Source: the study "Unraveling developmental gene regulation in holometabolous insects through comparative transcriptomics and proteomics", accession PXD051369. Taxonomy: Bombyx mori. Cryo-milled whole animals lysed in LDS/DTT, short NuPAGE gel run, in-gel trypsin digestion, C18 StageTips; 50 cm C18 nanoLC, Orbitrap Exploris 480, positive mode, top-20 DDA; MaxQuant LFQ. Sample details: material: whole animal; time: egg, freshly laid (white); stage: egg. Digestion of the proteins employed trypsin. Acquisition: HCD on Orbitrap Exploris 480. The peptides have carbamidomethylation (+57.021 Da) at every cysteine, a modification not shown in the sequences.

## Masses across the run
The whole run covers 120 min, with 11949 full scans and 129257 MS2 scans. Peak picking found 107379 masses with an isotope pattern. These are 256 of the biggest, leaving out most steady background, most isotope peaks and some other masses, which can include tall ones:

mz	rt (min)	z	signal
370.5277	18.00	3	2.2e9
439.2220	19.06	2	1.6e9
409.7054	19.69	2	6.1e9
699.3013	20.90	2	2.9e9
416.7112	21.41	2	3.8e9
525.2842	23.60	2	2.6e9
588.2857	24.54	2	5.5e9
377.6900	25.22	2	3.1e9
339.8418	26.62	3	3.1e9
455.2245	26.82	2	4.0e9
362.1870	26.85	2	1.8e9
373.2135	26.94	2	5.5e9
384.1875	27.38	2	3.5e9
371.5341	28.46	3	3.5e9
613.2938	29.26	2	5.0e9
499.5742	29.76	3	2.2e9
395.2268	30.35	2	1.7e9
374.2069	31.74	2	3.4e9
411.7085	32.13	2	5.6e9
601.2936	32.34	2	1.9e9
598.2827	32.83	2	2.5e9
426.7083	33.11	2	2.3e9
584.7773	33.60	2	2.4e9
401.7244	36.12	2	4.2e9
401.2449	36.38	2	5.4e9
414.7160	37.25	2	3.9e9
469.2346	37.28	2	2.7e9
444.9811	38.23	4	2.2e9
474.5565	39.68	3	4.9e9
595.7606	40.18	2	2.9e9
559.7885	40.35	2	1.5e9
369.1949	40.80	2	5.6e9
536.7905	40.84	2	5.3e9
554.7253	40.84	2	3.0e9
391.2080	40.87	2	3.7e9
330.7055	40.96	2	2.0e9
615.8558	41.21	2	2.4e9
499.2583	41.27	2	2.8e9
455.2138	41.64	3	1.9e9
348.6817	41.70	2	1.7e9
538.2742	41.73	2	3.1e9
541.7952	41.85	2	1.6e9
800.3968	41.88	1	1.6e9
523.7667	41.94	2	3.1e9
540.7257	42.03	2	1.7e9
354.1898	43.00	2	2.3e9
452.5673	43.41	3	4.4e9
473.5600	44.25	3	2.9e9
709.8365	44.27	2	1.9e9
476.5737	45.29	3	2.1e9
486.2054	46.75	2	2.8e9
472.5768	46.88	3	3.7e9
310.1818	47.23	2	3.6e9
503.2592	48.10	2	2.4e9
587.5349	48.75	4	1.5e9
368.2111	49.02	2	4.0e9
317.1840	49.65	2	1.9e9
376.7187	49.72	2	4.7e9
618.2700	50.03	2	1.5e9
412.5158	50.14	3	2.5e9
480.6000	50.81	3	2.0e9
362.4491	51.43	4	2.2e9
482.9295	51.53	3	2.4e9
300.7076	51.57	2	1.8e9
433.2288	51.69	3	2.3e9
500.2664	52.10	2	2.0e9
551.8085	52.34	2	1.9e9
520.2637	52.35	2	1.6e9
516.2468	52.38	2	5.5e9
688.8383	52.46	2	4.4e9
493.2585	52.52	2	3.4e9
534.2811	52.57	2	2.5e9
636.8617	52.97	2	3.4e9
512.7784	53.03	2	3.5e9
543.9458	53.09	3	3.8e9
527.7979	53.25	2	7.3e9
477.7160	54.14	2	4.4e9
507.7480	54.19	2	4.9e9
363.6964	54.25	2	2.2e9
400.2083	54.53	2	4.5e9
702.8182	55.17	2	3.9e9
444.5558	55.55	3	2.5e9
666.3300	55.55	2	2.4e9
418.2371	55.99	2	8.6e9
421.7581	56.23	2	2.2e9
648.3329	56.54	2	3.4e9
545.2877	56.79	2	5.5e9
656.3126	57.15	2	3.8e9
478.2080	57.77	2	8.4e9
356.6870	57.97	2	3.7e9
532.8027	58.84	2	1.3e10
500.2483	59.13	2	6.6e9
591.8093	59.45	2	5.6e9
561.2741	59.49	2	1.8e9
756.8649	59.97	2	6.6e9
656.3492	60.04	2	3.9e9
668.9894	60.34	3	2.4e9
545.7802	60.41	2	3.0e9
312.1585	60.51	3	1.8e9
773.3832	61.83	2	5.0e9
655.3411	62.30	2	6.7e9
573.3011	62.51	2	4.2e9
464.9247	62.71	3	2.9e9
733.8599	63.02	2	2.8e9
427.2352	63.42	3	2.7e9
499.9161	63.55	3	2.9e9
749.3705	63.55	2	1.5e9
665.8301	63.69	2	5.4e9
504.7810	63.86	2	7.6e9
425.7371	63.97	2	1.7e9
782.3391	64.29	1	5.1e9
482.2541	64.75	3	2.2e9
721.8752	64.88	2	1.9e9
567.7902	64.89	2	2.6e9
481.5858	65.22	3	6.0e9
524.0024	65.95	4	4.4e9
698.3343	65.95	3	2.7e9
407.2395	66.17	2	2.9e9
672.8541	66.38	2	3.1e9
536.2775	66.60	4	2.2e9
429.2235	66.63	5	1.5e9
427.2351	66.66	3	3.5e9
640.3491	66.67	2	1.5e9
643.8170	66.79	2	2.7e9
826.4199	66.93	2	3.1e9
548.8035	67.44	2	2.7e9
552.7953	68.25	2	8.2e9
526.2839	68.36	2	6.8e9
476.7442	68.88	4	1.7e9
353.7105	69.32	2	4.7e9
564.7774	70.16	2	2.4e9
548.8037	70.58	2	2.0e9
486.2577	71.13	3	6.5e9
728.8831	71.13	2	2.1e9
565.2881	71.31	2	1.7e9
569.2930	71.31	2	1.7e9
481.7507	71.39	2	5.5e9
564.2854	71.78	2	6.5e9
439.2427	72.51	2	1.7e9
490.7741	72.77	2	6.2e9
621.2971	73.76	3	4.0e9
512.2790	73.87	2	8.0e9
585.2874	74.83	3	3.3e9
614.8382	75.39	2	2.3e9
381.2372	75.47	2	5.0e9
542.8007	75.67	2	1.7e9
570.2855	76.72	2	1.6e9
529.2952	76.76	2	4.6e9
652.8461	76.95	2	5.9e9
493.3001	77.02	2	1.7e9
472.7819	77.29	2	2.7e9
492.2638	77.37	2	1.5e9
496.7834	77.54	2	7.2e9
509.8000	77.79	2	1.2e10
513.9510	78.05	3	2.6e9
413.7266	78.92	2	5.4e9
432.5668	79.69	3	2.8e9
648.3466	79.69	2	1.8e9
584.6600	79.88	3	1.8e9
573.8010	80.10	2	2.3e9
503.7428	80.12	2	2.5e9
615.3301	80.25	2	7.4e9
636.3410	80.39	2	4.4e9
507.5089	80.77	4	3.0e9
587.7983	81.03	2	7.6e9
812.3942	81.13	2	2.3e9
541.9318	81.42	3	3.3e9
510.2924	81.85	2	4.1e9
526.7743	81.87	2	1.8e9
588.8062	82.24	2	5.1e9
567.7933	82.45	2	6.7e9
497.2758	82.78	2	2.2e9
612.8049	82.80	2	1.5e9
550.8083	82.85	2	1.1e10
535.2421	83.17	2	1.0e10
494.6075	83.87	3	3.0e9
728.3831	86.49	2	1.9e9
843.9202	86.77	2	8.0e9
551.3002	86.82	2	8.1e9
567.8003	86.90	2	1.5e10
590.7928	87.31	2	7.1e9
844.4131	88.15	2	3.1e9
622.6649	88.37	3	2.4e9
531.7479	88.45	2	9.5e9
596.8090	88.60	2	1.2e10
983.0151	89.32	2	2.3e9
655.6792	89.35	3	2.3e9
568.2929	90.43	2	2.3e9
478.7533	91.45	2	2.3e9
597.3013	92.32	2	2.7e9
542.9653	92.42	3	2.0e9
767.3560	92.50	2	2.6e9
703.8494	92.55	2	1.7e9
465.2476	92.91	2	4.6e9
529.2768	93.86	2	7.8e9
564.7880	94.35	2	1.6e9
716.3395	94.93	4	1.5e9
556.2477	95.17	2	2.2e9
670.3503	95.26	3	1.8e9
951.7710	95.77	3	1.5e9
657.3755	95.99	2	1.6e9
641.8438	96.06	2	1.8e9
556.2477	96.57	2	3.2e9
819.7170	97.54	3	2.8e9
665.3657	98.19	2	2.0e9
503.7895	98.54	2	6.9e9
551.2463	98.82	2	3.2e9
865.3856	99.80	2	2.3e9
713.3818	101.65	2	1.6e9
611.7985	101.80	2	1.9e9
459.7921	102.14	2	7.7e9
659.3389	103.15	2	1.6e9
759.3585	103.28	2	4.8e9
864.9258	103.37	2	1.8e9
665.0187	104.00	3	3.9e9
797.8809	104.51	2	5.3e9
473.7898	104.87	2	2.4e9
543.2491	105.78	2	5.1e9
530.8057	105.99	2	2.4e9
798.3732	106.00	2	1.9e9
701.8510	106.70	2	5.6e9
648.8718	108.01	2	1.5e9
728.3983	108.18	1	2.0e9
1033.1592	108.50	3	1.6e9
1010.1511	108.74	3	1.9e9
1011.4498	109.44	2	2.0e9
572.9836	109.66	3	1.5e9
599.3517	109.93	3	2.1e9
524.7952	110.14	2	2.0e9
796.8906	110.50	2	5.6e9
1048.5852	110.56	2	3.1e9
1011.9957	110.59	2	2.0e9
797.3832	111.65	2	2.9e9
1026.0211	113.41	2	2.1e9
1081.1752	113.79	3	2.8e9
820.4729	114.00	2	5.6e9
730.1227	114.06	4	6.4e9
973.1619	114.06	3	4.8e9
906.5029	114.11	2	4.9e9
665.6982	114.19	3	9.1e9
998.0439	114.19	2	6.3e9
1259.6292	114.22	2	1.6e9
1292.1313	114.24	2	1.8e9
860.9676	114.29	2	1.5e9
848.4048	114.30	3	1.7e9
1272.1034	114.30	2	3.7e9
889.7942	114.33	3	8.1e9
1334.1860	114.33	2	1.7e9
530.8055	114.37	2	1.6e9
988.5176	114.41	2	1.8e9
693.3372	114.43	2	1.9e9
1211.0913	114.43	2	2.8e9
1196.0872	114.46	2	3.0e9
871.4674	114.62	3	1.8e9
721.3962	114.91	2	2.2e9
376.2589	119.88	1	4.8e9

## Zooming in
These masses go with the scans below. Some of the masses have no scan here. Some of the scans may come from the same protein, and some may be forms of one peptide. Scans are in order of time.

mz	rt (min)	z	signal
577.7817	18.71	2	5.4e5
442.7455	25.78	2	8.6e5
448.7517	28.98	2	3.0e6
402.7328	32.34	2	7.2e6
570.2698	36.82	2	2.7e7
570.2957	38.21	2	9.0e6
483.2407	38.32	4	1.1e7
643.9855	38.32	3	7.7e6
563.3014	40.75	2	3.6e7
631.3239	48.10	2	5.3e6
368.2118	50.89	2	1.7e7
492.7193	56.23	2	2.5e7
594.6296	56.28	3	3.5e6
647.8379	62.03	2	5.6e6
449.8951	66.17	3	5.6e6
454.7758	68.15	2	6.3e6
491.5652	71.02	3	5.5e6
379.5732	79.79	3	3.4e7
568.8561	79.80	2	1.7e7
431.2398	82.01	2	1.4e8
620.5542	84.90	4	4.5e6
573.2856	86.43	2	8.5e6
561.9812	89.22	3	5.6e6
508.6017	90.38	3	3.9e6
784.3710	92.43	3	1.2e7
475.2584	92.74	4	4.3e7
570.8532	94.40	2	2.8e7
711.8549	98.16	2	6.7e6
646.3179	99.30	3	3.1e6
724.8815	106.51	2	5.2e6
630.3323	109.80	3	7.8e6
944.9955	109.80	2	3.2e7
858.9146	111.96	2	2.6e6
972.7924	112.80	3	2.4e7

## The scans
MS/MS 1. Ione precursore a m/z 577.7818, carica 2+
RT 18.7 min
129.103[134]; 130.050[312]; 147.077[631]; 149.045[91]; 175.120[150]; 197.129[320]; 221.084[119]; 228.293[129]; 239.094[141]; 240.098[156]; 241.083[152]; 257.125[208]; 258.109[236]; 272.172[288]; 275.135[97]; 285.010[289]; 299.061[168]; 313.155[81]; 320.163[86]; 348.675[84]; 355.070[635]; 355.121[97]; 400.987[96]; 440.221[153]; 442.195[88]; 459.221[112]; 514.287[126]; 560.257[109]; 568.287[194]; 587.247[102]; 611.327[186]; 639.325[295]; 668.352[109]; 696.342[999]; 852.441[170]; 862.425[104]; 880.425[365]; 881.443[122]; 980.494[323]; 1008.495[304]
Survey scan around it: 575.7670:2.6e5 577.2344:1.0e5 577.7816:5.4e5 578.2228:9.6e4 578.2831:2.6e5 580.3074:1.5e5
Peptide candidates: {"RPGEQAGPSQQ": "very strong, 99%"}
Protein: Piwi-like protein Siwi (Siwi, A8D8P8)
What each peak is: y1 at 147.077; y2 at 275.135; y4 at 459.221; b4 at 440.221; b5 at 568.287; b6 at 639.325; b6^2 at 320.163; b7 at 696.342; b7^2 at 348.675; b9 at 880.425; b10 at 1008.495; y1-NH3 at 130.050; y2-H2O at 257.125; y2-NH3 at 258.109; y4-NH3 at 442.195; b9-H2O at 862.425; a6 at 611.327; a7 at 668.352; a10 at 980.494

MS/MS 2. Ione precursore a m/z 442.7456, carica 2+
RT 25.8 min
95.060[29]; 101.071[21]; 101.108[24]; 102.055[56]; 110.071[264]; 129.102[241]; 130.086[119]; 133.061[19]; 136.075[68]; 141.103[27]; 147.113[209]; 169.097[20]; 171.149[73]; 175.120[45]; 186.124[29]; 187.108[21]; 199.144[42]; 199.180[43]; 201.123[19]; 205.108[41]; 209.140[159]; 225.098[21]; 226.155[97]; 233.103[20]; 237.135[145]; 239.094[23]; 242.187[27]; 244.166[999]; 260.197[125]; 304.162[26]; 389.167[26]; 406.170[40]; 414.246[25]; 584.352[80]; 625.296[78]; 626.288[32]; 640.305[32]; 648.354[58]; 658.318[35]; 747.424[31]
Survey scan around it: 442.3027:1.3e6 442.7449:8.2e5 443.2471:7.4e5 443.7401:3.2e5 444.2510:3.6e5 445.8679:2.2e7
Peptide candidates: {"HVTTADLK": "very strong, 99%"}
Protein: DNA-directed RNA polymerase II subunit RPB3 (732923, Q1HQ43)
What each peak is: y1 at 147.113; y2 at 260.197; y6 at 648.354; y7 at 747.424; b2 at 237.135; b6 at 625.296; y1-H2O at 129.102; y1-NH3 at 130.086; y2-H2O at 242.187; a2 at 209.140; int. TTAD at 389.167; K immonium at 101.108; H immonium at 110.071

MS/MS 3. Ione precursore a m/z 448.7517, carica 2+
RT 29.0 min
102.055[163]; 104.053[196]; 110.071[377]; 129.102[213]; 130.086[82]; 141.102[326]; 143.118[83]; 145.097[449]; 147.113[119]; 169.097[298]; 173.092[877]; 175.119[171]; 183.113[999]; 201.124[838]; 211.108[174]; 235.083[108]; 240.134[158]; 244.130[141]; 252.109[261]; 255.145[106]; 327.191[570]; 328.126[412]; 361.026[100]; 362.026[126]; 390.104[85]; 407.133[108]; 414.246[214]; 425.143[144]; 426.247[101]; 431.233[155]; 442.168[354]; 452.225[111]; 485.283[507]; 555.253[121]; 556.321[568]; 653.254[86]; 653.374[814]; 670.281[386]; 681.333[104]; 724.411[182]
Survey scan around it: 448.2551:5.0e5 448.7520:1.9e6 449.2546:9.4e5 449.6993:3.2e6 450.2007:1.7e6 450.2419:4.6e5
Peptide candidates: {"TAAPAAAAPR": "very strong, 99%"}
Protein: PPM-type phosphatase domain-containing protein (A0A8R2LXC6)
What each peak is: y1 at 175.119; y4 at 414.246; y5 at 485.283; y6 at 556.321; y7 at 653.374; y7^2 at 327.191; y8 at 724.411; b2 at 173.092; b3 at 244.130; y2-NH3 at 255.145; a2 at 145.097; int. AP-CO at 141.102; int. AP at 169.097; int. AAP at 240.134

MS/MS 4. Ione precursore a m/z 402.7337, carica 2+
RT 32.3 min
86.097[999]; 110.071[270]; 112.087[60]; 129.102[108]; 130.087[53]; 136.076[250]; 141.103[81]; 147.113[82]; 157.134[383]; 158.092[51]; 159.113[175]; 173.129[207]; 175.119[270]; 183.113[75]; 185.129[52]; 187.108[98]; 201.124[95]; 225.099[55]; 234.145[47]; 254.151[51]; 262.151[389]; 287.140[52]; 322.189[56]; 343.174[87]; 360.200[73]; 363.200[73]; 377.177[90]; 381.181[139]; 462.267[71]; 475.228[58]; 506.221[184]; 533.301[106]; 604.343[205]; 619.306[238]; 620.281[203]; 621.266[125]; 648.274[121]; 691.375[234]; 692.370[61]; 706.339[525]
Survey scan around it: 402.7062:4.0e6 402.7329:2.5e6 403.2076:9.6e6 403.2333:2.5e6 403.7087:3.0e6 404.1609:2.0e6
Peptide candidates: {"LSAAVSTR": "very strong, 99%"}
Protein: Acyl-coenzyme A oxidase (A0A8R2AQ65)
What each peak is: y1 at 175.119; y3 at 363.200; y4 at 462.267; y5 at 533.301; y6 at 604.343; y7 at 691.375; b2 at 201.124; y1-NH3 at 158.092; b2-H2O at 183.113; b3-H2O at 254.151; a2 at 173.129; L/I immonium at 86.097; R-NH3 immonium at 112.087

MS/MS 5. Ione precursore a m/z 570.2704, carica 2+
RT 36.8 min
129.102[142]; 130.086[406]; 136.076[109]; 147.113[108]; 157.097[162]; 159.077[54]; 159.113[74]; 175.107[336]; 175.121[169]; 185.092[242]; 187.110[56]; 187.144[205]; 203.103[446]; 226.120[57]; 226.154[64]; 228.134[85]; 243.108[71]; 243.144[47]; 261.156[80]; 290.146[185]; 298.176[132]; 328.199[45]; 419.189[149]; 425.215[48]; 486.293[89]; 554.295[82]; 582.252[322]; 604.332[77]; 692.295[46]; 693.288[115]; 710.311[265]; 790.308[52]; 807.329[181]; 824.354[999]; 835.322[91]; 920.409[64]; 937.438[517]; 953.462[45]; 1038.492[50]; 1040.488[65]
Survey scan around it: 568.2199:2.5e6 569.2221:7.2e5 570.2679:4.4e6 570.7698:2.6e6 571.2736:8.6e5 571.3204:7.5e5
Peptide candidates: {"TTINQYEDR": "very strong, 99%"}
Protein: Piwi-like protein Siwi (Siwi, A8D8P8)
What each peak is: y1 at 175.121; y2 at 290.146; y3 at 419.189; y4 at 582.252; y5 at 710.311; y6 at 824.354; y7 at 937.438; y8 at 1038.492; b2 at 203.103; y5-H2O at 692.295; y5-NH3 at 693.288; y6-NH3 at 807.329; y7-NH3 at 920.409; b2-H2O at 185.092; b3-H2O at 298.176; a2 at 175.107; int. IN at 228.134; int. NQ at 243.108; Y immonium at 136.076

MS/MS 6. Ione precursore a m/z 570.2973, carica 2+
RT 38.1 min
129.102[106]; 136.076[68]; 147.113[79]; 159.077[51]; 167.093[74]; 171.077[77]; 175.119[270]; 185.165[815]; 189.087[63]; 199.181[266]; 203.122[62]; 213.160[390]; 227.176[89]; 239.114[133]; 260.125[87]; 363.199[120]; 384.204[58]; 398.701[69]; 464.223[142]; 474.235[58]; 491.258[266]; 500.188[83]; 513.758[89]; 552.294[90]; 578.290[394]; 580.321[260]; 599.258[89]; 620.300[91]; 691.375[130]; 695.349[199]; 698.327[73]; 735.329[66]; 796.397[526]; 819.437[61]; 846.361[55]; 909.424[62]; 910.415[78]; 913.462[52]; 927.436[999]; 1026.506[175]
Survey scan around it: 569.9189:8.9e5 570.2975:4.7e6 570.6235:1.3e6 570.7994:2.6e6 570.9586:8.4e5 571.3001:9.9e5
Peptide candidates: {"IVMTDYNKR": "very strong, 99%"}
Protein: Piwi-like protein Siwi (Siwi, A8D8P8)
What each peak is: y1 at 175.119; y4 at 580.321; y5 at 695.349; y6 at 796.397; y6^2 at 398.701; y7 at 927.436; y7^2 at 464.223; y8 at 1026.506; y8^2 at 513.758; b2 at 213.160; y7-H2O at 909.424; y7-NH3 at 910.415; b8-H2O^2 at 474.235; a2 at 185.165; Y immonium at 136.076

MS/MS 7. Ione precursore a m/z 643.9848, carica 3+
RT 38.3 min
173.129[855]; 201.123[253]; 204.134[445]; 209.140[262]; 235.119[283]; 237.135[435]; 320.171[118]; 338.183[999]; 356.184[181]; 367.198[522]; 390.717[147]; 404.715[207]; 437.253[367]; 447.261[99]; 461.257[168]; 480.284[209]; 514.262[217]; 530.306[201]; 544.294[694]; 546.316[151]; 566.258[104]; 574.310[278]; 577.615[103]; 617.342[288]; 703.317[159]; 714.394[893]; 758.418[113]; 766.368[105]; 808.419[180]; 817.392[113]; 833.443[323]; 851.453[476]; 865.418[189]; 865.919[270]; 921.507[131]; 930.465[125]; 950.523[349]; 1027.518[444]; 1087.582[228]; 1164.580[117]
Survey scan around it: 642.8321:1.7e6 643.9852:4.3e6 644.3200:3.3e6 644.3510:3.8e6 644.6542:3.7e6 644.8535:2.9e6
Peptide candidates: {"VTPTTHEHPGDIDVQQR": "strong, 90%"}
Protein: Piwi-like protein Siwi (Siwi, A8D8P8)
What each peak is: y4 at 530.306; y6 at 758.418; y8 at 930.465; y9 at 1027.518; y9^2 at 514.262; y10 at 1164.580; y15^2 at 865.418; b2 at 201.123; b7 at 766.368; a2 at 173.129; int. PTTHE at 566.258; int. PTTHEH at 703.317; y15^2 M+1 at 865.919

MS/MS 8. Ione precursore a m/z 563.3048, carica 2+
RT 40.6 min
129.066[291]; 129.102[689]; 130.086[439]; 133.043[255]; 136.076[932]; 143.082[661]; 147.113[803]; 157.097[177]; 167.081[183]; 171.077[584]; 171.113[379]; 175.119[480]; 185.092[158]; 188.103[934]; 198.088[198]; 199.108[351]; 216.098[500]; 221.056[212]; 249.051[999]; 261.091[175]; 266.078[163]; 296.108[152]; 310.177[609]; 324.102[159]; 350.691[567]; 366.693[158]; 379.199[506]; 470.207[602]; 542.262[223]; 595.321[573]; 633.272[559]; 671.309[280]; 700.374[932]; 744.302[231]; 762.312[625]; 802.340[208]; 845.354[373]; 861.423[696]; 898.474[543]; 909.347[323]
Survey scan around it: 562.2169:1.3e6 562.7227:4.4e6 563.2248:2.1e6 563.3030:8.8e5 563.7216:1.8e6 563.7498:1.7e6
Peptide candidates: {"AGVPTPTAQAGR": "strong, 90%"}
Protein: Piwi-like protein Siwi (Siwi, A8D8P8)
What each peak is: y1 at 175.119; y7 at 700.374; y7^2 at 350.691; y9 at 898.474; b2 at 129.066
Further peaks fit a co-eluting peptide: NTM[Oxidation]EYCYK (2+), giving y1 at 147.113; b2 at 216.098; y2 at 310.177; y3 at 470.207; y4 at 633.272; y5 at 762.312; y6 at 909.347

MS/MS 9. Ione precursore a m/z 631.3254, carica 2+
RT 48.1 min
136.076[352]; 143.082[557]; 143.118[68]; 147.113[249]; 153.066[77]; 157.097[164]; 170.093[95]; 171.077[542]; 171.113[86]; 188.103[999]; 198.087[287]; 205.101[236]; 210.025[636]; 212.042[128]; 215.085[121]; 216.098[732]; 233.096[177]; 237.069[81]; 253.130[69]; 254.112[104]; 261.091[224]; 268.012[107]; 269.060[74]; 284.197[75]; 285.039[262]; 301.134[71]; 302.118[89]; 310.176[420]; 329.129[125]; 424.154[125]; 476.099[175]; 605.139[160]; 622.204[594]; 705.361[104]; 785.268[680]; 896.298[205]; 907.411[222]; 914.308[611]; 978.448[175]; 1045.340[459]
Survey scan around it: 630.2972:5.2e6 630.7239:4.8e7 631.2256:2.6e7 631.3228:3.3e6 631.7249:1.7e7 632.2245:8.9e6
Peptide candidates: {"GLLASDSSSTPAR": "strong, 90%"}
Protein: RING-type domain-containing protein (A0A8R2M164)
What each peak is: y7 at 705.361; y9 at 907.411; y10 at 978.448; b2 at 171.113; b3 at 284.197; a2 at 143.118

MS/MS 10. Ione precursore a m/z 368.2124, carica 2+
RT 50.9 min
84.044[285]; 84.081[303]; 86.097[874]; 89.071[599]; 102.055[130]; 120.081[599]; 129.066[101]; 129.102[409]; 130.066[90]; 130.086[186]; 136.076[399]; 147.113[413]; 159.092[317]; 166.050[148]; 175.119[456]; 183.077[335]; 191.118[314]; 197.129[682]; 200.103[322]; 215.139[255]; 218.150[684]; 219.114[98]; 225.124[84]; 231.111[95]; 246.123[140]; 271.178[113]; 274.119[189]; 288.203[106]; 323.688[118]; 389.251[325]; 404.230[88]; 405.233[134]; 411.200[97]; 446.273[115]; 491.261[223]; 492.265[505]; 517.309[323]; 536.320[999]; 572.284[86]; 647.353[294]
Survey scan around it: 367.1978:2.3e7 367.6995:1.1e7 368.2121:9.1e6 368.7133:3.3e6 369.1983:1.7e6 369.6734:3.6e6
Peptide candidates: {"AFATLGR": "strong, 90%"}
Protein: RING-type domain-containing protein (A0A8R2M164)
What each peak is: y1 at 175.119; y4 at 446.273; y5 at 517.309; b2 at 219.114; y6-NH3 at 647.353; y6-H2O^2 at 323.688; a2 at 191.118; L/I immonium at 86.097; F immonium at 120.081

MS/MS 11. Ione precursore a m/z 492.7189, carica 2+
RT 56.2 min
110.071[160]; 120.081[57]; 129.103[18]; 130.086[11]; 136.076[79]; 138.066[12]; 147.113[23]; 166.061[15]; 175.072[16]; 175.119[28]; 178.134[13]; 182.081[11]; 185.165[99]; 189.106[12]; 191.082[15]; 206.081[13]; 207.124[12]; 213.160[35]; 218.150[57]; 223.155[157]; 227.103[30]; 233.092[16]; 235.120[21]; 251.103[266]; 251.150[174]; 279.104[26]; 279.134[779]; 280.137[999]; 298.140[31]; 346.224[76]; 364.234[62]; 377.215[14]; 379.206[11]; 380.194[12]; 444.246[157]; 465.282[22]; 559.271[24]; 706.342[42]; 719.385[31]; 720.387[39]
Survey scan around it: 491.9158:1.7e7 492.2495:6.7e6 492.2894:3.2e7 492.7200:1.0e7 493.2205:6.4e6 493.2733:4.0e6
Peptide candidates: {"DYFDPEAK": "very strong, 98%"}
Protein: Piwi-like protein Siwi (Siwi, A8D8P8)
What each peak is: y1 at 147.113; y2 at 218.150; y4 at 444.246; y5 at 559.271; y5^2 at 280.137; y6 at 706.342; y1-H2O at 129.103; y1-NH3 at 130.086; a2 at 251.103; int. PE at 227.103; int. PEA at 298.140; F immonium at 120.081; Y immonium at 136.076

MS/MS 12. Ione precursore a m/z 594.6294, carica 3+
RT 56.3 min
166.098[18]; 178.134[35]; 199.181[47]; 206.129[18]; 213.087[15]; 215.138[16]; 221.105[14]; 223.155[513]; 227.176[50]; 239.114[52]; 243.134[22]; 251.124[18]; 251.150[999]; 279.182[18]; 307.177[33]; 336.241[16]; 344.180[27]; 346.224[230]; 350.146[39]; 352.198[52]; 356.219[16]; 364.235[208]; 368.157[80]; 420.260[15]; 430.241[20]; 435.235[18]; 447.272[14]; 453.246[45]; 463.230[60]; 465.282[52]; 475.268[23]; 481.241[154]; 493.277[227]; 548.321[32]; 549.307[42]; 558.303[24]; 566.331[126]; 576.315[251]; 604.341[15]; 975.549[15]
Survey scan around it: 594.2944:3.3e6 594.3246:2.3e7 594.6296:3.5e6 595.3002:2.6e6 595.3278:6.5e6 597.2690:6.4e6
Peptide candidates: {"LELGPHSSGGGDASSVVGR": "weak, 60%"}
Protein: Piwi-like protein Siwi (Siwi, A8D8P8), if the peptide is right
What each peak is: y6 at 604.341; y11^2 at 481.241; b2 at 243.134; b3 at 356.219; a2 at 215.138

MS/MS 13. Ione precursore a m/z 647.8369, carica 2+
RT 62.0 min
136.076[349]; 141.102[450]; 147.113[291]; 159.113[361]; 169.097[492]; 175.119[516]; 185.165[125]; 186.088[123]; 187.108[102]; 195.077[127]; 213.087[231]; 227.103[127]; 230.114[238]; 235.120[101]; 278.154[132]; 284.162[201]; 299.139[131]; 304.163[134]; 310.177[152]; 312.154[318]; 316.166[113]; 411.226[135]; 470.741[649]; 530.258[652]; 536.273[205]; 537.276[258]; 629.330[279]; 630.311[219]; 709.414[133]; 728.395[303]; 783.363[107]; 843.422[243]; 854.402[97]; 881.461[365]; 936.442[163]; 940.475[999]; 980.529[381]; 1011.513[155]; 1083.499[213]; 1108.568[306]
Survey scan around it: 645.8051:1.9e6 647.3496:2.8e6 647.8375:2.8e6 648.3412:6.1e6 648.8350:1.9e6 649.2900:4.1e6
Peptide candidates: {"SVPAPDVVPEER": "very strong, 99%"}
Protein: PPM-type phosphatase domain-containing protein (A0A8R2LXC6)
What each peak is: y1 at 175.119; y2 at 304.163; y4 at 530.258; y5 at 629.330; y6 at 728.395; y7 at 843.422; y8 at 940.475; y8^2 at 470.741; y9 at 1011.513; y10 at 1108.568; b2 at 187.108; b3 at 284.162; b2-H2O at 169.097; a2 at 159.113; int. PD at 213.087; int. PE at 227.103; int. PDV at 312.154; int. PDVV at 411.226

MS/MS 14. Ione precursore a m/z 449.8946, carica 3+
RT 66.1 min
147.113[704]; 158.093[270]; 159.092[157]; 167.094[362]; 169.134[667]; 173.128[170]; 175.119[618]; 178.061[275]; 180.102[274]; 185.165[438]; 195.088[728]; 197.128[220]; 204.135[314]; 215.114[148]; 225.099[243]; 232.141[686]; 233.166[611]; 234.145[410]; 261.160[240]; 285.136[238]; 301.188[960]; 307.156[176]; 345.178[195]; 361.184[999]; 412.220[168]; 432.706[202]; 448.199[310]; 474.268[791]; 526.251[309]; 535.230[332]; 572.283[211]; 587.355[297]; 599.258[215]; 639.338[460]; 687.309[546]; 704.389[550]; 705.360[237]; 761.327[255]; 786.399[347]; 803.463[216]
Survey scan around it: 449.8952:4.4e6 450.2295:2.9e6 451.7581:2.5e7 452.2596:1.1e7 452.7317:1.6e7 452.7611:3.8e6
Peptide candidates: {"YFHSPELLEGR": "very strong, 99%"}
Protein: RING-type domain-containing protein (A0A8R2M164)
What each peak is: y1 at 175.119; y2 at 232.141; y3 at 361.184; y4 at 474.268; y5 at 587.355; b3 at 448.199; b4 at 535.230; b6 at 761.327; y1-NH3 at 158.093; y2-NH3 at 215.114; int. PELLEG at 639.338

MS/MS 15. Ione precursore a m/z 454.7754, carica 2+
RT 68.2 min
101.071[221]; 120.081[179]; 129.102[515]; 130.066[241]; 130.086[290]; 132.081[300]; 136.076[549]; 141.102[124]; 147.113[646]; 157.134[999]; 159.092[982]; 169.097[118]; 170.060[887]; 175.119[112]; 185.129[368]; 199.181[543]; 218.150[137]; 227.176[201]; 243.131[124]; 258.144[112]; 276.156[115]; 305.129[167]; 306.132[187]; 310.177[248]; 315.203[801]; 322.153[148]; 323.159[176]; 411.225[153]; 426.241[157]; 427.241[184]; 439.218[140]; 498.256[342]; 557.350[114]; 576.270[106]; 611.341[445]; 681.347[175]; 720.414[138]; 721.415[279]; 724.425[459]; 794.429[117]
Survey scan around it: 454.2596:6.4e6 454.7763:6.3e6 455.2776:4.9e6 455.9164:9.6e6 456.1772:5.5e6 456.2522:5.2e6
Peptide candidates: {"ALILSTYK": "very strong, 99%"}
Protein: Acyl-coenzyme A oxidase (A0A8R2AQ65)
What each peak is: y1 at 147.113; y2 at 310.177; y3 at 411.225; y4 at 498.256; y5 at 611.341; y6 at 724.425; b2 at 185.129; y1-H2O at 129.102; y1-NH3 at 130.086; a2 at 157.134; Y immonium at 136.076

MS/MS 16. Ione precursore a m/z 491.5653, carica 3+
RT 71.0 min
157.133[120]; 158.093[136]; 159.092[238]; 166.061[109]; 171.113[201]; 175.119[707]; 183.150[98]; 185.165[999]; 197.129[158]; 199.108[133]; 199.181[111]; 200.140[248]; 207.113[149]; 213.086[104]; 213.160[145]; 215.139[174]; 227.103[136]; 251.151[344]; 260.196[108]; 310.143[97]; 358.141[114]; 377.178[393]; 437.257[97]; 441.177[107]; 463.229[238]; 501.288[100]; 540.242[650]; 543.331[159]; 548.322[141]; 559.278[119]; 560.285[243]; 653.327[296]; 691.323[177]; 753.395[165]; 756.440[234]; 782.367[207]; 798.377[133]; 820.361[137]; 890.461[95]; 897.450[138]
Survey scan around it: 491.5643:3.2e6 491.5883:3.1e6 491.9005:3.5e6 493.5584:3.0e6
Peptide candidates: {"LHPDPMELYSDR": "very strong, 99%"}
Protein: Piwi-like protein Siwi (Siwi, A8D8P8)
What each peak is: y1 at 175.119; y3 at 377.178; y4 at 540.242; y5 at 653.327; y6 at 782.367; b2 at 251.151; b4 at 463.229; b5 at 560.285; b6 at 691.323; b7 at 820.361; y1-NH3 at 158.093; int. PD at 213.086; int. PDP at 310.143; int. PME at 358.141

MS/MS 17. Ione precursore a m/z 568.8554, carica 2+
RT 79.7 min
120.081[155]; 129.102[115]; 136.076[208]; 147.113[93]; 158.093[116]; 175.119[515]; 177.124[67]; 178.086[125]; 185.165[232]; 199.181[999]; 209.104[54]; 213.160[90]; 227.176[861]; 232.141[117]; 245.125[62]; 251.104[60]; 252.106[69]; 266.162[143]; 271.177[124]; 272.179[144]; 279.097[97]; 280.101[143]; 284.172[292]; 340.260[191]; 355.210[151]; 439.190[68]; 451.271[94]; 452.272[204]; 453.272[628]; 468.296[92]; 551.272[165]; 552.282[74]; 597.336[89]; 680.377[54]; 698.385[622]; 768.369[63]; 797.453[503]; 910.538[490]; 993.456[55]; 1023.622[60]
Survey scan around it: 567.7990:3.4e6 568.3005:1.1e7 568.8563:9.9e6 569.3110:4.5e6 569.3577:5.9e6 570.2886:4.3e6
Peptide candidates: {"LLLVTEIAHK": "very strong, 99%"}
Protein: Piwi-like protein Siwi (Siwi, A8D8P8)
What each peak is: y1 at 147.113; y2 at 284.172; y3 at 355.210; y4 at 468.296; y5 at 597.336; y6 at 698.385; y7 at 797.453; y8 at 910.538; y9 at 1023.622; b2 at 227.176; b3 at 340.260; y1-H2O at 129.102; y2-H2O at 266.162; y4-NH3 at 451.271; y6-H2O at 680.377; a2 at 199.181; int. LV-CO at 185.165; int. AH at 209.104; int. LV at 213.160

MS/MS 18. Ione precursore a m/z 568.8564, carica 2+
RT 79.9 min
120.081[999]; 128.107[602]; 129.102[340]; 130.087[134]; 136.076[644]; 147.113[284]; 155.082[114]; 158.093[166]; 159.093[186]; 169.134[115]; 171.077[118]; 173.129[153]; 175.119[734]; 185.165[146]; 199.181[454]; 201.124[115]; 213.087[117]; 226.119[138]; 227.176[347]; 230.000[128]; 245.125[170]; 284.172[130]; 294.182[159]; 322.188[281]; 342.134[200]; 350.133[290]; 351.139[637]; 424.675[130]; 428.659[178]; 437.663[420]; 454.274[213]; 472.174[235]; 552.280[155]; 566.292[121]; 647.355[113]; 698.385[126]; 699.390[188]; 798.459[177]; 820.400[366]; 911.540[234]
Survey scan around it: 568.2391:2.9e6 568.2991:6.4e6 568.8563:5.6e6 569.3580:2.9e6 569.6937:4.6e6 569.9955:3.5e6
Same precursor as scan 17 and at about the same time. The peaks in common include scan 17's b2, y1, y2 and y6.
Peptide candidates: {"LLLVTEIAHK": "strong, 90%"}
Protein: Piwi-like protein Siwi (Siwi, A8D8P8)
What each peak is: y1 at 147.113; y2 at 284.172; y6 at 698.385; b2 at 227.176; y1-H2O at 129.102; y1-NH3 at 130.087; a2 at 199.181

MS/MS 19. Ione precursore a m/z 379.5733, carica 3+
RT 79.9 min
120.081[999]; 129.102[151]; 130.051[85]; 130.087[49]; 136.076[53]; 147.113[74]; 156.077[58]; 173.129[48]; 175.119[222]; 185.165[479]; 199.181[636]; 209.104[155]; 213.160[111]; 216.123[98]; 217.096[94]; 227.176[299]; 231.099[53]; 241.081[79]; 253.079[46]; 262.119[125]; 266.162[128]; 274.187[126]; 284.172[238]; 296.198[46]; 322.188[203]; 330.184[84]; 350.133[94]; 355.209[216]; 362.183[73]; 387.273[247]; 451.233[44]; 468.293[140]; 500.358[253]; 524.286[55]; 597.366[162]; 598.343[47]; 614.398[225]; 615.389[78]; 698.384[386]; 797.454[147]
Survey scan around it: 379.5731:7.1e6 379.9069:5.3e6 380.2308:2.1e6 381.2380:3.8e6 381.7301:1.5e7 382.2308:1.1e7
The same neutral mass as scan 18, at another charge and at about the same time. The peaks in common include that scan's b2, y1, y2 and y6.
Peptide candidates: {"LLLVTEIAHK": "very strong, 99%"}
Protein: Piwi-like protein Siwi (Siwi, A8D8P8)
What each peak is: y1 at 147.113; y2 at 284.172; y3 at 355.209; y4 at 468.293; y6 at 698.384; y7 at 797.454; b2 at 227.176; y1-H2O at 129.102; y1-NH3 at 130.087; y2-H2O at 266.162; a2 at 199.181; int. IAH at 322.188; int. EIAH at 451.233

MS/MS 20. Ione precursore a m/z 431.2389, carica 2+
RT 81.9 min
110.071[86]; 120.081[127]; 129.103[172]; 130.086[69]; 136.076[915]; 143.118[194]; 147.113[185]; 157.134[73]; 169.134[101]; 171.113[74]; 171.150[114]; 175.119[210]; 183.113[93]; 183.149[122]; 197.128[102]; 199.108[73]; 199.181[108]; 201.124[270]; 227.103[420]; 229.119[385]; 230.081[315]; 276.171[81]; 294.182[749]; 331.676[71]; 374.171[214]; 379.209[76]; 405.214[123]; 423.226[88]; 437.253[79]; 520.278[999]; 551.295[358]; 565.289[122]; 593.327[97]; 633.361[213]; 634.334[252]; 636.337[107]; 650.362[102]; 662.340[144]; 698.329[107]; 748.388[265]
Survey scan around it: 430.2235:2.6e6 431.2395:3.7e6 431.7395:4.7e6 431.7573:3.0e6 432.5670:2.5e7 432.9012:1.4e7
Peptide candidates: {"IDIPEFK": "very strong, 98%"}
Protein: Piwi-like protein Siwi (Siwi, A8D8P8)
What each peak is: y1 at 147.113; y2 at 294.182; y3 at 423.226; y4 at 520.278; y5 at 633.361; y6 at 748.388; b2 at 229.119; y1-H2O at 129.103; y1-NH3 at 130.086; y2-H2O at 276.171; y3-H2O at 405.214; a2 at 201.124; int. PE-CO at 199.108; int. PE at 227.103; int. PEF at 374.171; F immonium at 120.081

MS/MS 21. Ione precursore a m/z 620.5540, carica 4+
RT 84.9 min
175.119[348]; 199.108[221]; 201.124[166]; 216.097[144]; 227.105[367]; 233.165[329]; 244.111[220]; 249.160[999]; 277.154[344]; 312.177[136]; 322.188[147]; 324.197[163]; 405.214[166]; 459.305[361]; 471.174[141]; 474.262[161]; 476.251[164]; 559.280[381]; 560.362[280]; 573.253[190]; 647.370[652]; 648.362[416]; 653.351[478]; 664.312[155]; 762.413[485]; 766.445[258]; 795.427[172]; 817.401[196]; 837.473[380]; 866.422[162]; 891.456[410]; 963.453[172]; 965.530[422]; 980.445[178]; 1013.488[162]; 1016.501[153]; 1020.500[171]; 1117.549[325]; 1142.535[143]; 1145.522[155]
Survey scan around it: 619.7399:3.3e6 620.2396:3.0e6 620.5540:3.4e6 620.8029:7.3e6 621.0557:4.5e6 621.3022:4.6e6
Peptide candidates: {"WGLYQYHVDISPEEDSTGVRK": "strong, 90%"}
Protein: Piwi-like protein Siwi (Siwi, A8D8P8)
What each peak is: y4 at 459.305; y6^2 at 324.197; y7 at 762.413; y8 at 891.456; y9 at 1020.500; y10 at 1117.549; y10^2 at 559.280; b2 at 244.111; b9-NH3^2 at 573.253; int. LYQ at 405.214; int. PEED at 471.174

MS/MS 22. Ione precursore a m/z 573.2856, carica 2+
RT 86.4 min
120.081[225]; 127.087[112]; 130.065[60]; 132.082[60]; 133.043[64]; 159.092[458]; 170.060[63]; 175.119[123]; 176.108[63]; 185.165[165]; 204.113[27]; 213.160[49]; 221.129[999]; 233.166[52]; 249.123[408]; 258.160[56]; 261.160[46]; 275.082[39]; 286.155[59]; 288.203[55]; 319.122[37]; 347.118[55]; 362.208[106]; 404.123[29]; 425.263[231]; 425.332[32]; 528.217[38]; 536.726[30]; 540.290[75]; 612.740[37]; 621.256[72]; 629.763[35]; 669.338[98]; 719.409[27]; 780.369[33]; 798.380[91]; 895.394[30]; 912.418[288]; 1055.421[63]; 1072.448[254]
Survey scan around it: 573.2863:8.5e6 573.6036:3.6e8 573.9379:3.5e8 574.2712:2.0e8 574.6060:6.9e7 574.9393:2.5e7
Peptide candidates: no peptide assigned

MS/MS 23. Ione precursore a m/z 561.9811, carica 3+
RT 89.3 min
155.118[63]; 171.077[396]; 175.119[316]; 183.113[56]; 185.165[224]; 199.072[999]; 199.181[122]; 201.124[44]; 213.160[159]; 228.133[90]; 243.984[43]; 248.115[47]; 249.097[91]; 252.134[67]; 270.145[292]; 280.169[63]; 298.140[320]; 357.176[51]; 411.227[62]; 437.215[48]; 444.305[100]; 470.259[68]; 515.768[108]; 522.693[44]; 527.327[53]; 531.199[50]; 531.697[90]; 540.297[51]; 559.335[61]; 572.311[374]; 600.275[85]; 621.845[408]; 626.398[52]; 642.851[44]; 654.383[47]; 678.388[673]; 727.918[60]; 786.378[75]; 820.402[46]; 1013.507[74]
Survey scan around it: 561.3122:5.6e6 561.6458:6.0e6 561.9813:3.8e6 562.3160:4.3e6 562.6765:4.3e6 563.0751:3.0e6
Peptide candidates: {"GELVTDIDIGIPERR with an M+1 precursor": "very weak, 35%", "ILKQGDEISGSRPQR": "very weak, 5%"}
More than one sequence is compatible with the scan.
Protein: PPM-type phosphatase domain-containing protein (A0A8R2LXC6), if the peptide is right
What each peak is, assuming the first: y1 at 175.119; y11^2 at 642.851; b10 at 1013.507; y4-NH3 at 540.297

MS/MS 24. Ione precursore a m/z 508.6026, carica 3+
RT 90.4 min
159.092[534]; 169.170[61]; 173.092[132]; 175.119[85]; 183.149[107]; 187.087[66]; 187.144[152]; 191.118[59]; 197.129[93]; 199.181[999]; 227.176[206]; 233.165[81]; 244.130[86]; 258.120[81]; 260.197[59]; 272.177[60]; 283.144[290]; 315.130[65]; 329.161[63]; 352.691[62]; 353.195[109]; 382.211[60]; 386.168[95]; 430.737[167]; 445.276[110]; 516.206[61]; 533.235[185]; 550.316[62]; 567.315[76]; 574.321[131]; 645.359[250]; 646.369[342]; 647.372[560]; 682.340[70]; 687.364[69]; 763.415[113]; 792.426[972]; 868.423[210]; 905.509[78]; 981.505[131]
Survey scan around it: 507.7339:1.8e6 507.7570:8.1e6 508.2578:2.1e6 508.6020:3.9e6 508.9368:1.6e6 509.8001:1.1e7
Peptide candidates: {"ITAAWLWDKYEK": "strong, 90%"}
Protein: Acyl-coenzyme A oxidase (A0A8R2AQ65)
What each peak is: y4 at 567.315; y5 at 682.340; y6 at 868.423; y7 at 981.505; b2-H2O at 197.129; a2 at 187.144; W immonium at 159.092

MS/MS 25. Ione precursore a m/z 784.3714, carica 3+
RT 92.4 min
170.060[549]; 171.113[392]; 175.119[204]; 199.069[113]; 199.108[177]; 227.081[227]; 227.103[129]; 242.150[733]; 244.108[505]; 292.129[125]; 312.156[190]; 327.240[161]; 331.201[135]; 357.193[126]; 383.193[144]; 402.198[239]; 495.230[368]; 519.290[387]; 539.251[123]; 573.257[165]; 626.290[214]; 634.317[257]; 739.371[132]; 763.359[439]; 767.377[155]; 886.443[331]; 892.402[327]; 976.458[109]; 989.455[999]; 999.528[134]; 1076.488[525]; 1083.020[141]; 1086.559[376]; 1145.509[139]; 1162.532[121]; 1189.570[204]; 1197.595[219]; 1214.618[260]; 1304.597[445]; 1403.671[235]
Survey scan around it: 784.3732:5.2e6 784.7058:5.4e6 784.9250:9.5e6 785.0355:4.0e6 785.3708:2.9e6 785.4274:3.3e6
Compared with scan 21, this peptide measures about 128.09 Da lighter. Recurring here: that scan's b2. Moved by the same mass, divided by the ion's charge: scan 21's y7 to 634.317 (y6 here), y8 to 763.359 (y7 here), y9 to 892.402 (y8 here), y10 to 989.455 (y9 here), y10^2 to 495.230 (y9^2 here).
Peptide candidates: {"WGLYQYHVDISPEEDSTGVR": "very strong, 99%"}
Protein: Piwi-like protein Siwi (Siwi, A8D8P8)
What each peak is: y1 at 175.119; y5 at 519.290; y6 at 634.317; y7 at 763.359; y8 at 892.402; y9 at 989.455; y9^2 at 495.230; y10 at 1076.488; y11 at 1189.570; y12 at 1304.597; y13 at 1403.671; y19^2 at 1083.020; b2 at 244.108; b3 at 357.193; b9 at 1162.532; b9-NH3 at 1145.509; b9-NH3^2 at 573.257; int. GL at 171.113; int. PE-CO at 199.108; int. PE at 227.103; int. YQ at 292.129

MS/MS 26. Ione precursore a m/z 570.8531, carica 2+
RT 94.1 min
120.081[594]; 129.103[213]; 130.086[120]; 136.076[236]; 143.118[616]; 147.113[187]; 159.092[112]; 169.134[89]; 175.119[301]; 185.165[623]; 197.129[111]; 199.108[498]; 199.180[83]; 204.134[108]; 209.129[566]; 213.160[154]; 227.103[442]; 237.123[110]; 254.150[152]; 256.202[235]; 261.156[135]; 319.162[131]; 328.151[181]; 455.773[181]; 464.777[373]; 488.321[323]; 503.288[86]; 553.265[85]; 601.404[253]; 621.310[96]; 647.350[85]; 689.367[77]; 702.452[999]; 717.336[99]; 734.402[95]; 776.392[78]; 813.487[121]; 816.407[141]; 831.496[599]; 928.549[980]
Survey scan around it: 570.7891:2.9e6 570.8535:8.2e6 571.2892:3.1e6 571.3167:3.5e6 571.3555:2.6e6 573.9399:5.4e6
Peptide candidates: {"VLPETISILR": "very strong, 99%"}
Protein: Piwi-like protein Siwi (Siwi, A8D8P8)
What each peak is: y1 at 175.119; y4 at 488.321; y5 at 601.404; y6 at 702.452; y7 at 831.496; y8 at 928.549; y8^2 at 464.777; b2 at 213.160; y7-H2O at 813.487; y8-H2O^2 at 455.773; a2 at 185.165; int. PE-CO at 199.108; int. PE at 227.103; int. PET at 328.151

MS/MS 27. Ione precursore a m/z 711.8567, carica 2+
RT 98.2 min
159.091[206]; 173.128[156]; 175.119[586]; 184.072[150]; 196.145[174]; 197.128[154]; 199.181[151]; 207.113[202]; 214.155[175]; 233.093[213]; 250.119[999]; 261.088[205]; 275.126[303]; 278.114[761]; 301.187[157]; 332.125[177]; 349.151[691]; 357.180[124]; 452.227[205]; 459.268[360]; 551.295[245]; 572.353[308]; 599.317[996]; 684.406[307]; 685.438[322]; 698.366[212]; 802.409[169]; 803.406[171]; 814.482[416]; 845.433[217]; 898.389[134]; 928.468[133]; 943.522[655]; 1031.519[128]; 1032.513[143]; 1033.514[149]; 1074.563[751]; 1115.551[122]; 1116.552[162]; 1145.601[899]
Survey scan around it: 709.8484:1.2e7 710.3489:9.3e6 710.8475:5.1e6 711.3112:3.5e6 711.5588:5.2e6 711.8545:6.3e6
Peptide candidates: {"NYAMEELIANVR": "very strong, 99%"}
Protein: RING-type domain-containing protein (A0A8R2M164)
What each peak is: y1 at 175.119; y4 at 459.268; y5 at 572.353; y6 at 685.438; y7 at 814.482; y8 at 943.522; y9 at 1074.563; y10 at 1145.601; b2 at 278.114; b3 at 349.151; b2-NH3 at 261.088; b3-NH3 at 332.125; a2 at 250.119

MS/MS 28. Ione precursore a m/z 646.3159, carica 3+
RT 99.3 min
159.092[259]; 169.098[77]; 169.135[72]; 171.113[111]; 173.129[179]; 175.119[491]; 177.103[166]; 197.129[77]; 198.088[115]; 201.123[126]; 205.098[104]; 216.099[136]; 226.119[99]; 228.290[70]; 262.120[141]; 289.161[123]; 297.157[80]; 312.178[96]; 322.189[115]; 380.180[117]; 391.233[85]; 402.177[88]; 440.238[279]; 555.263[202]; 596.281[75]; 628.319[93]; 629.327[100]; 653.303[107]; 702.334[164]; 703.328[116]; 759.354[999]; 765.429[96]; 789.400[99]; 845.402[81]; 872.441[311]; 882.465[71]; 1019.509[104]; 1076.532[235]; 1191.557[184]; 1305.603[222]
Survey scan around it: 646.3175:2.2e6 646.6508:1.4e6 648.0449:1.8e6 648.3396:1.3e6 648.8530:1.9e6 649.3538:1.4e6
Peptide candidates: {"LGFNTVNN[Deamidated]GFLGFDQHR": "very strong, 99%"}
Protein: Acyl-coenzyme A oxidase (A0A8R2AQ65)
What each peak is: y1 at 175.119; y2 at 312.178; y3 at 440.238; y4 at 555.263; y5 at 702.334; y6 at 759.354; y6^2 at 380.180; y7 at 872.441; y8 at 1019.509; y9 at 1076.532; y10 at 1191.557; y10^2 at 596.281; y11 at 1305.603; y11^2 at 653.303; b2 at 171.113; int. TV-CO at 173.129; int. GF-CO at 177.103; int. NT-H2O at 198.088; int. TV at 201.123; int. GF at 205.098; int. NT at 216.099; int. FN at 262.120

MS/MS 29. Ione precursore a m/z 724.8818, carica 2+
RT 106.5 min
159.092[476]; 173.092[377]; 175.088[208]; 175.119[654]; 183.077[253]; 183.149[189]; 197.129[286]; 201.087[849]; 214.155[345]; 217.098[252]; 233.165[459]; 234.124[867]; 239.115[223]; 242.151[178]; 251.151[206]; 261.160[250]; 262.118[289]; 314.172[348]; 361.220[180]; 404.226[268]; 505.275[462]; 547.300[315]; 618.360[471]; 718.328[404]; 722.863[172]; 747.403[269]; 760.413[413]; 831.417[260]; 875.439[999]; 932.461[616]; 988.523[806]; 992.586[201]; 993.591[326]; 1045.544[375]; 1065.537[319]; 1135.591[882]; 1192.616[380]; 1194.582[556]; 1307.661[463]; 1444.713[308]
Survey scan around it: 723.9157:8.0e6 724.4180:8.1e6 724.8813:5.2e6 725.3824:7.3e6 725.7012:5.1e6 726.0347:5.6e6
Peptide candidates: {"EAIFIDNVWSVR": "very strong, 99%"}
Protein: RING-type domain-containing protein (A0A8R2M164)
What each peak is: y1 at 175.119; y3 at 361.220; y4 at 547.300; y6 at 760.413; y7 at 875.439; y8 at 988.523; y9 at 1135.591; b2 at 201.087; b3 at 314.172; b2-H2O at 183.077; a2 at 173.092; int. IF-CO at 233.165; int. IF at 261.160; W immonium at 159.092
Further peaks fit a co-eluting peptide: NFELNIHLEGNFELTGATR (3+), giving b2 at 262.118; y4 at 404.226; y5 at 505.275; y6 at 618.360; y7 at 747.403; y10 at 1065.537; y11 at 1194.582; y12 at 1307.661; y13 at 1444.713

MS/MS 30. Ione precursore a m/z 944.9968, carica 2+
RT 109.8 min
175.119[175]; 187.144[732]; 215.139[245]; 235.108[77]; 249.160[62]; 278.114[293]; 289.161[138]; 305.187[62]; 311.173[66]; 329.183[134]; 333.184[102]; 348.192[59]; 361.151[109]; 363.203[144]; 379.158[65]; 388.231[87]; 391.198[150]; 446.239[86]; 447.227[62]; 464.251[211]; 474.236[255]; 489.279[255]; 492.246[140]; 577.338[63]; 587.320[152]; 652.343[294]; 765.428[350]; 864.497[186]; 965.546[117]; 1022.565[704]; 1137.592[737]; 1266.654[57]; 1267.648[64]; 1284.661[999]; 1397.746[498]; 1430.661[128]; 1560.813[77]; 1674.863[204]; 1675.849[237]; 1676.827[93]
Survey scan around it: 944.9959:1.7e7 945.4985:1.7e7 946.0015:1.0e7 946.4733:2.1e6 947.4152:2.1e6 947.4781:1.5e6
Peptide candidates: {"TLGGYLFDGTVLYTVNR": "very strong, 99%"}
Protein: Piwi-like protein Siwi (Siwi, A8D8P8)
What each peak is: y1 at 175.119; y2 at 289.161; y3 at 388.231; y4 at 489.279; y5 at 652.343; y6 at 765.428; y7 at 864.497; y8 at 965.546; y9 at 1022.565; y10 at 1137.592; y11 at 1284.661; y12 at 1397.746; y13 at 1560.813; y15 at 1674.863; b2 at 215.139; b4 at 329.183; b5 at 492.246; y11-H2O at 1266.654; b4-H2O at 311.173; b5-H2O at 474.236; b6-H2O at 587.320; a2 at 187.144; a5 at 464.251; int. GGY at 278.114; int. LGGY at 391.198; y11-H2O M+1 at 1267.648

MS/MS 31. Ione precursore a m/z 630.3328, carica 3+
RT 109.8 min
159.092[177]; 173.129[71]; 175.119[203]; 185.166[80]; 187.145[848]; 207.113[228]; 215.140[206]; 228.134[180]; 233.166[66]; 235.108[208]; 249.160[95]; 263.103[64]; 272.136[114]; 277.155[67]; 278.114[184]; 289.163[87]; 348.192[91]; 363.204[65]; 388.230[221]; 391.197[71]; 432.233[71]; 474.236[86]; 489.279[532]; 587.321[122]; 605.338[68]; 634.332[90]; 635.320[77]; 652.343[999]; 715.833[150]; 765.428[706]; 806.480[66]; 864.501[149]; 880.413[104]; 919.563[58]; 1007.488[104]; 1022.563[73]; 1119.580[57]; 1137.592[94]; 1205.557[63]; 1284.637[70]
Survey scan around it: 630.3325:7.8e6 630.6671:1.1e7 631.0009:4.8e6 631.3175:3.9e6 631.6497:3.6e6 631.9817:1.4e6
The same neutral mass as scan 30, in a different charge state and at about the same time. Recurring here: that scan's y2, y3, y4, y5, y6, y7, y9 and y10.
Peptide candidates: {"TLGGYLFDGTVLYTVNR": "very strong, 99%"}
Protein: Piwi-like protein Siwi (Siwi, A8D8P8)
What each peak is: y1 at 175.119; y2 at 289.163; y3 at 388.230; y4 at 489.279; y5 at 652.343; y6 at 765.428; y7 at 864.501; y9 at 1022.563; y10 at 1137.592; b2 at 215.140; b6 at 605.338; y2-NH3 at 272.136; y5-H2O at 634.332; y5-NH3 at 635.320; y10-H2O at 1119.580; b5-H2O at 474.236; b6-H2O at 587.321; b10-H2O at 1007.488; a2 at 187.145; int. LGG at 228.134; int. FD-CO at 235.108; int. YL-CO at 249.160; int. FD at 263.103; int. YL at 277.155; int. GGY at 278.114; int. LGGY at 391.197

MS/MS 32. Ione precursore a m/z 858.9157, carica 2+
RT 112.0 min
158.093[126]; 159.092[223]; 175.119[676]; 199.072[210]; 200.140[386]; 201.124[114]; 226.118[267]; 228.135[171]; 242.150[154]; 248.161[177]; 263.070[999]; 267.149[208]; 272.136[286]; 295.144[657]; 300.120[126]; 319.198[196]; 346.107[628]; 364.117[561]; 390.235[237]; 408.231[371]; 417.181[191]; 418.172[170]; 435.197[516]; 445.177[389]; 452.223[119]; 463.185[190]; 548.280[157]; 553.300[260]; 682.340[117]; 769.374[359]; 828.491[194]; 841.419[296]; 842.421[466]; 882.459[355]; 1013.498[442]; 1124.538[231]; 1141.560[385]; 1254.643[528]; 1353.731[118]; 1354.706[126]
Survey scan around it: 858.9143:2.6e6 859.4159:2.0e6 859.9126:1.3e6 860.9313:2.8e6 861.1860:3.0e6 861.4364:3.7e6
Peptide candidates: {"M[Oxidation]DTVLQMLSEYAATK": "very strong, 99%"}
Protein: Piwi-like protein Siwi (Siwi, A8D8P8)
What each peak is: y2 at 248.161; y3 at 319.198; y4 at 390.235; y5 at 553.300; y6 at 682.340; y7 at 769.374; y8 at 882.459; y9 at 1013.498; y10 at 1141.560; y11 at 1254.643; b2 at 263.070; b3 at 364.117; b4 at 463.185; y10-NH3 at 1124.538; b2-CH4SO at 199.072; b3-CH4SO at 300.120; b3-H2O at 346.107; b4-H2O at 445.177; int. TV at 201.124; int. LQ at 242.150

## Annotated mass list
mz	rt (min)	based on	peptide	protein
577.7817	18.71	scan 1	RPGEQAGPSQQ	Siwi
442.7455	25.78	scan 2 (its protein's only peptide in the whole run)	HVTTADLK	DNA-directed RNA polymerase II subunit RPB3 (Q1HQ43) (rests on one peptide)
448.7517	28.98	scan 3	TAAPAAAAPR	PPM-type phosphatase domain-containing protein (A0A8R2LXC6)
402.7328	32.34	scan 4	LSAAVSTR	Acyl-coenzyme A oxidase (A0A8R2AQ65)
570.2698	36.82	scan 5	TTINQYEDR	Siwi
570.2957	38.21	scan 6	IVMTDYNKR	Siwi
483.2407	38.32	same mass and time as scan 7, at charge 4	VTPTTHEHPGDIDVQQR	Siwi
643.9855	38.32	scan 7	VTPTTHEHPGDIDVQQR	Siwi
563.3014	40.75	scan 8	AGVPTPTAQAGR	Siwi
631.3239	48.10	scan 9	GLLASDSSSTPAR	RING-type domain-containing protein (A0A8R2M164)
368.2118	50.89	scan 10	AFATLGR	RING-type domain-containing protein (A0A8R2M164)
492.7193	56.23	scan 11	DYFDPEAK	Siwi
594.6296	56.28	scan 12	LELGPHSSGGGDASSVVGR (uncertain)	Siwi, if the peptide is right
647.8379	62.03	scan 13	SVPAPDVVPEER	PPM-type phosphatase domain-containing protein (A0A8R2LXC6)
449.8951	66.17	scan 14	YFHSPELLEGR	RING-type domain-containing protein (A0A8R2M164)
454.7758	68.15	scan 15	ALILSTYK	Acyl-coenzyme A oxidase (A0A8R2AQ65)
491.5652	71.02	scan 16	LHPDPMELYSDR	Siwi
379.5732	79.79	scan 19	LLLVTEIAHK	Siwi
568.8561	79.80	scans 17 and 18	LLLVTEIAHK	Siwi
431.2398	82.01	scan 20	IDIPEFK	Siwi
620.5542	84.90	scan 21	WGLYQYHVDISPEEDSTGVRK	Siwi
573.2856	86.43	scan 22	not assigned	-
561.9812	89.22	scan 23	GELVTDIDIGIPERR with an M+1 precursor (only a guess)	PPM-type phosphatase domain-containing protein (A0A8R2LXC6), if the peptide is right
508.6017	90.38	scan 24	ITAAWLWDKYEK	Acyl-coenzyme A oxidase (A0A8R2AQ65)
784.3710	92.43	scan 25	WGLYQYHVDISPEEDSTGVR	Siwi
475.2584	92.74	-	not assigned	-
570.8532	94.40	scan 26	VLPETISILR	Siwi
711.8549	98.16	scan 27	NYAMEELIANVR	RING-type domain-containing protein (A0A8R2M164)
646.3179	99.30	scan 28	LGFNTVNN[Deamidated]GFLGFDQHR	Acyl-coenzyme A oxidase (A0A8R2AQ65)
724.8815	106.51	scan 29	EAIFIDNVWSVR	RING-type domain-containing protein (A0A8R2M164)
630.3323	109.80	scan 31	TLGGYLFDGTVLYTVNR	Siwi
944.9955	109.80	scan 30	TLGGYLFDGTVLYTVNR	Siwi
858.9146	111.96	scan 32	M[Oxidation]DTVLQMLSEYAATK	Siwi
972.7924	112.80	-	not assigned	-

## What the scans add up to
- Scans 1, 5, 6, 7, 8, 11, 16, 17, 18, 19, 20, 21, 25, 26, 30, 31 and 32: 14 peptides of Piwi-like protein Siwi (Siwi, A8D8P8). These scans cover residues 27-37, 62-73, 78-94, 125-134, 166-186, 195-223, 270-284, 293-311, 315-329 and 345-353 of its 899 residues. Scan 12 may belong here too.
- Scans 3 and 13: 2 peptides of PPM-type phosphatase domain-containing protein (A0A8R2LXC6). These scans cover residues 1482-1493 and 1745-1754 of its 1915 residues. Scan 23 may belong here too.
- Scans 4, 15, 24 and 28: 4 peptides of Acyl-coenzyme A oxidase (A0A8R2AQ65). These scans cover residues 241-257, 354-365, 494-501 and 532-539 of its 664 residues.
- Scans 9, 10, 14, 27 and 29: 5 peptides of RING-type domain-containing protein (A0A8R2M164). These scans cover residues 64-75, 89-101, 157-167, 238-249 and 338-344 of its 487 residues.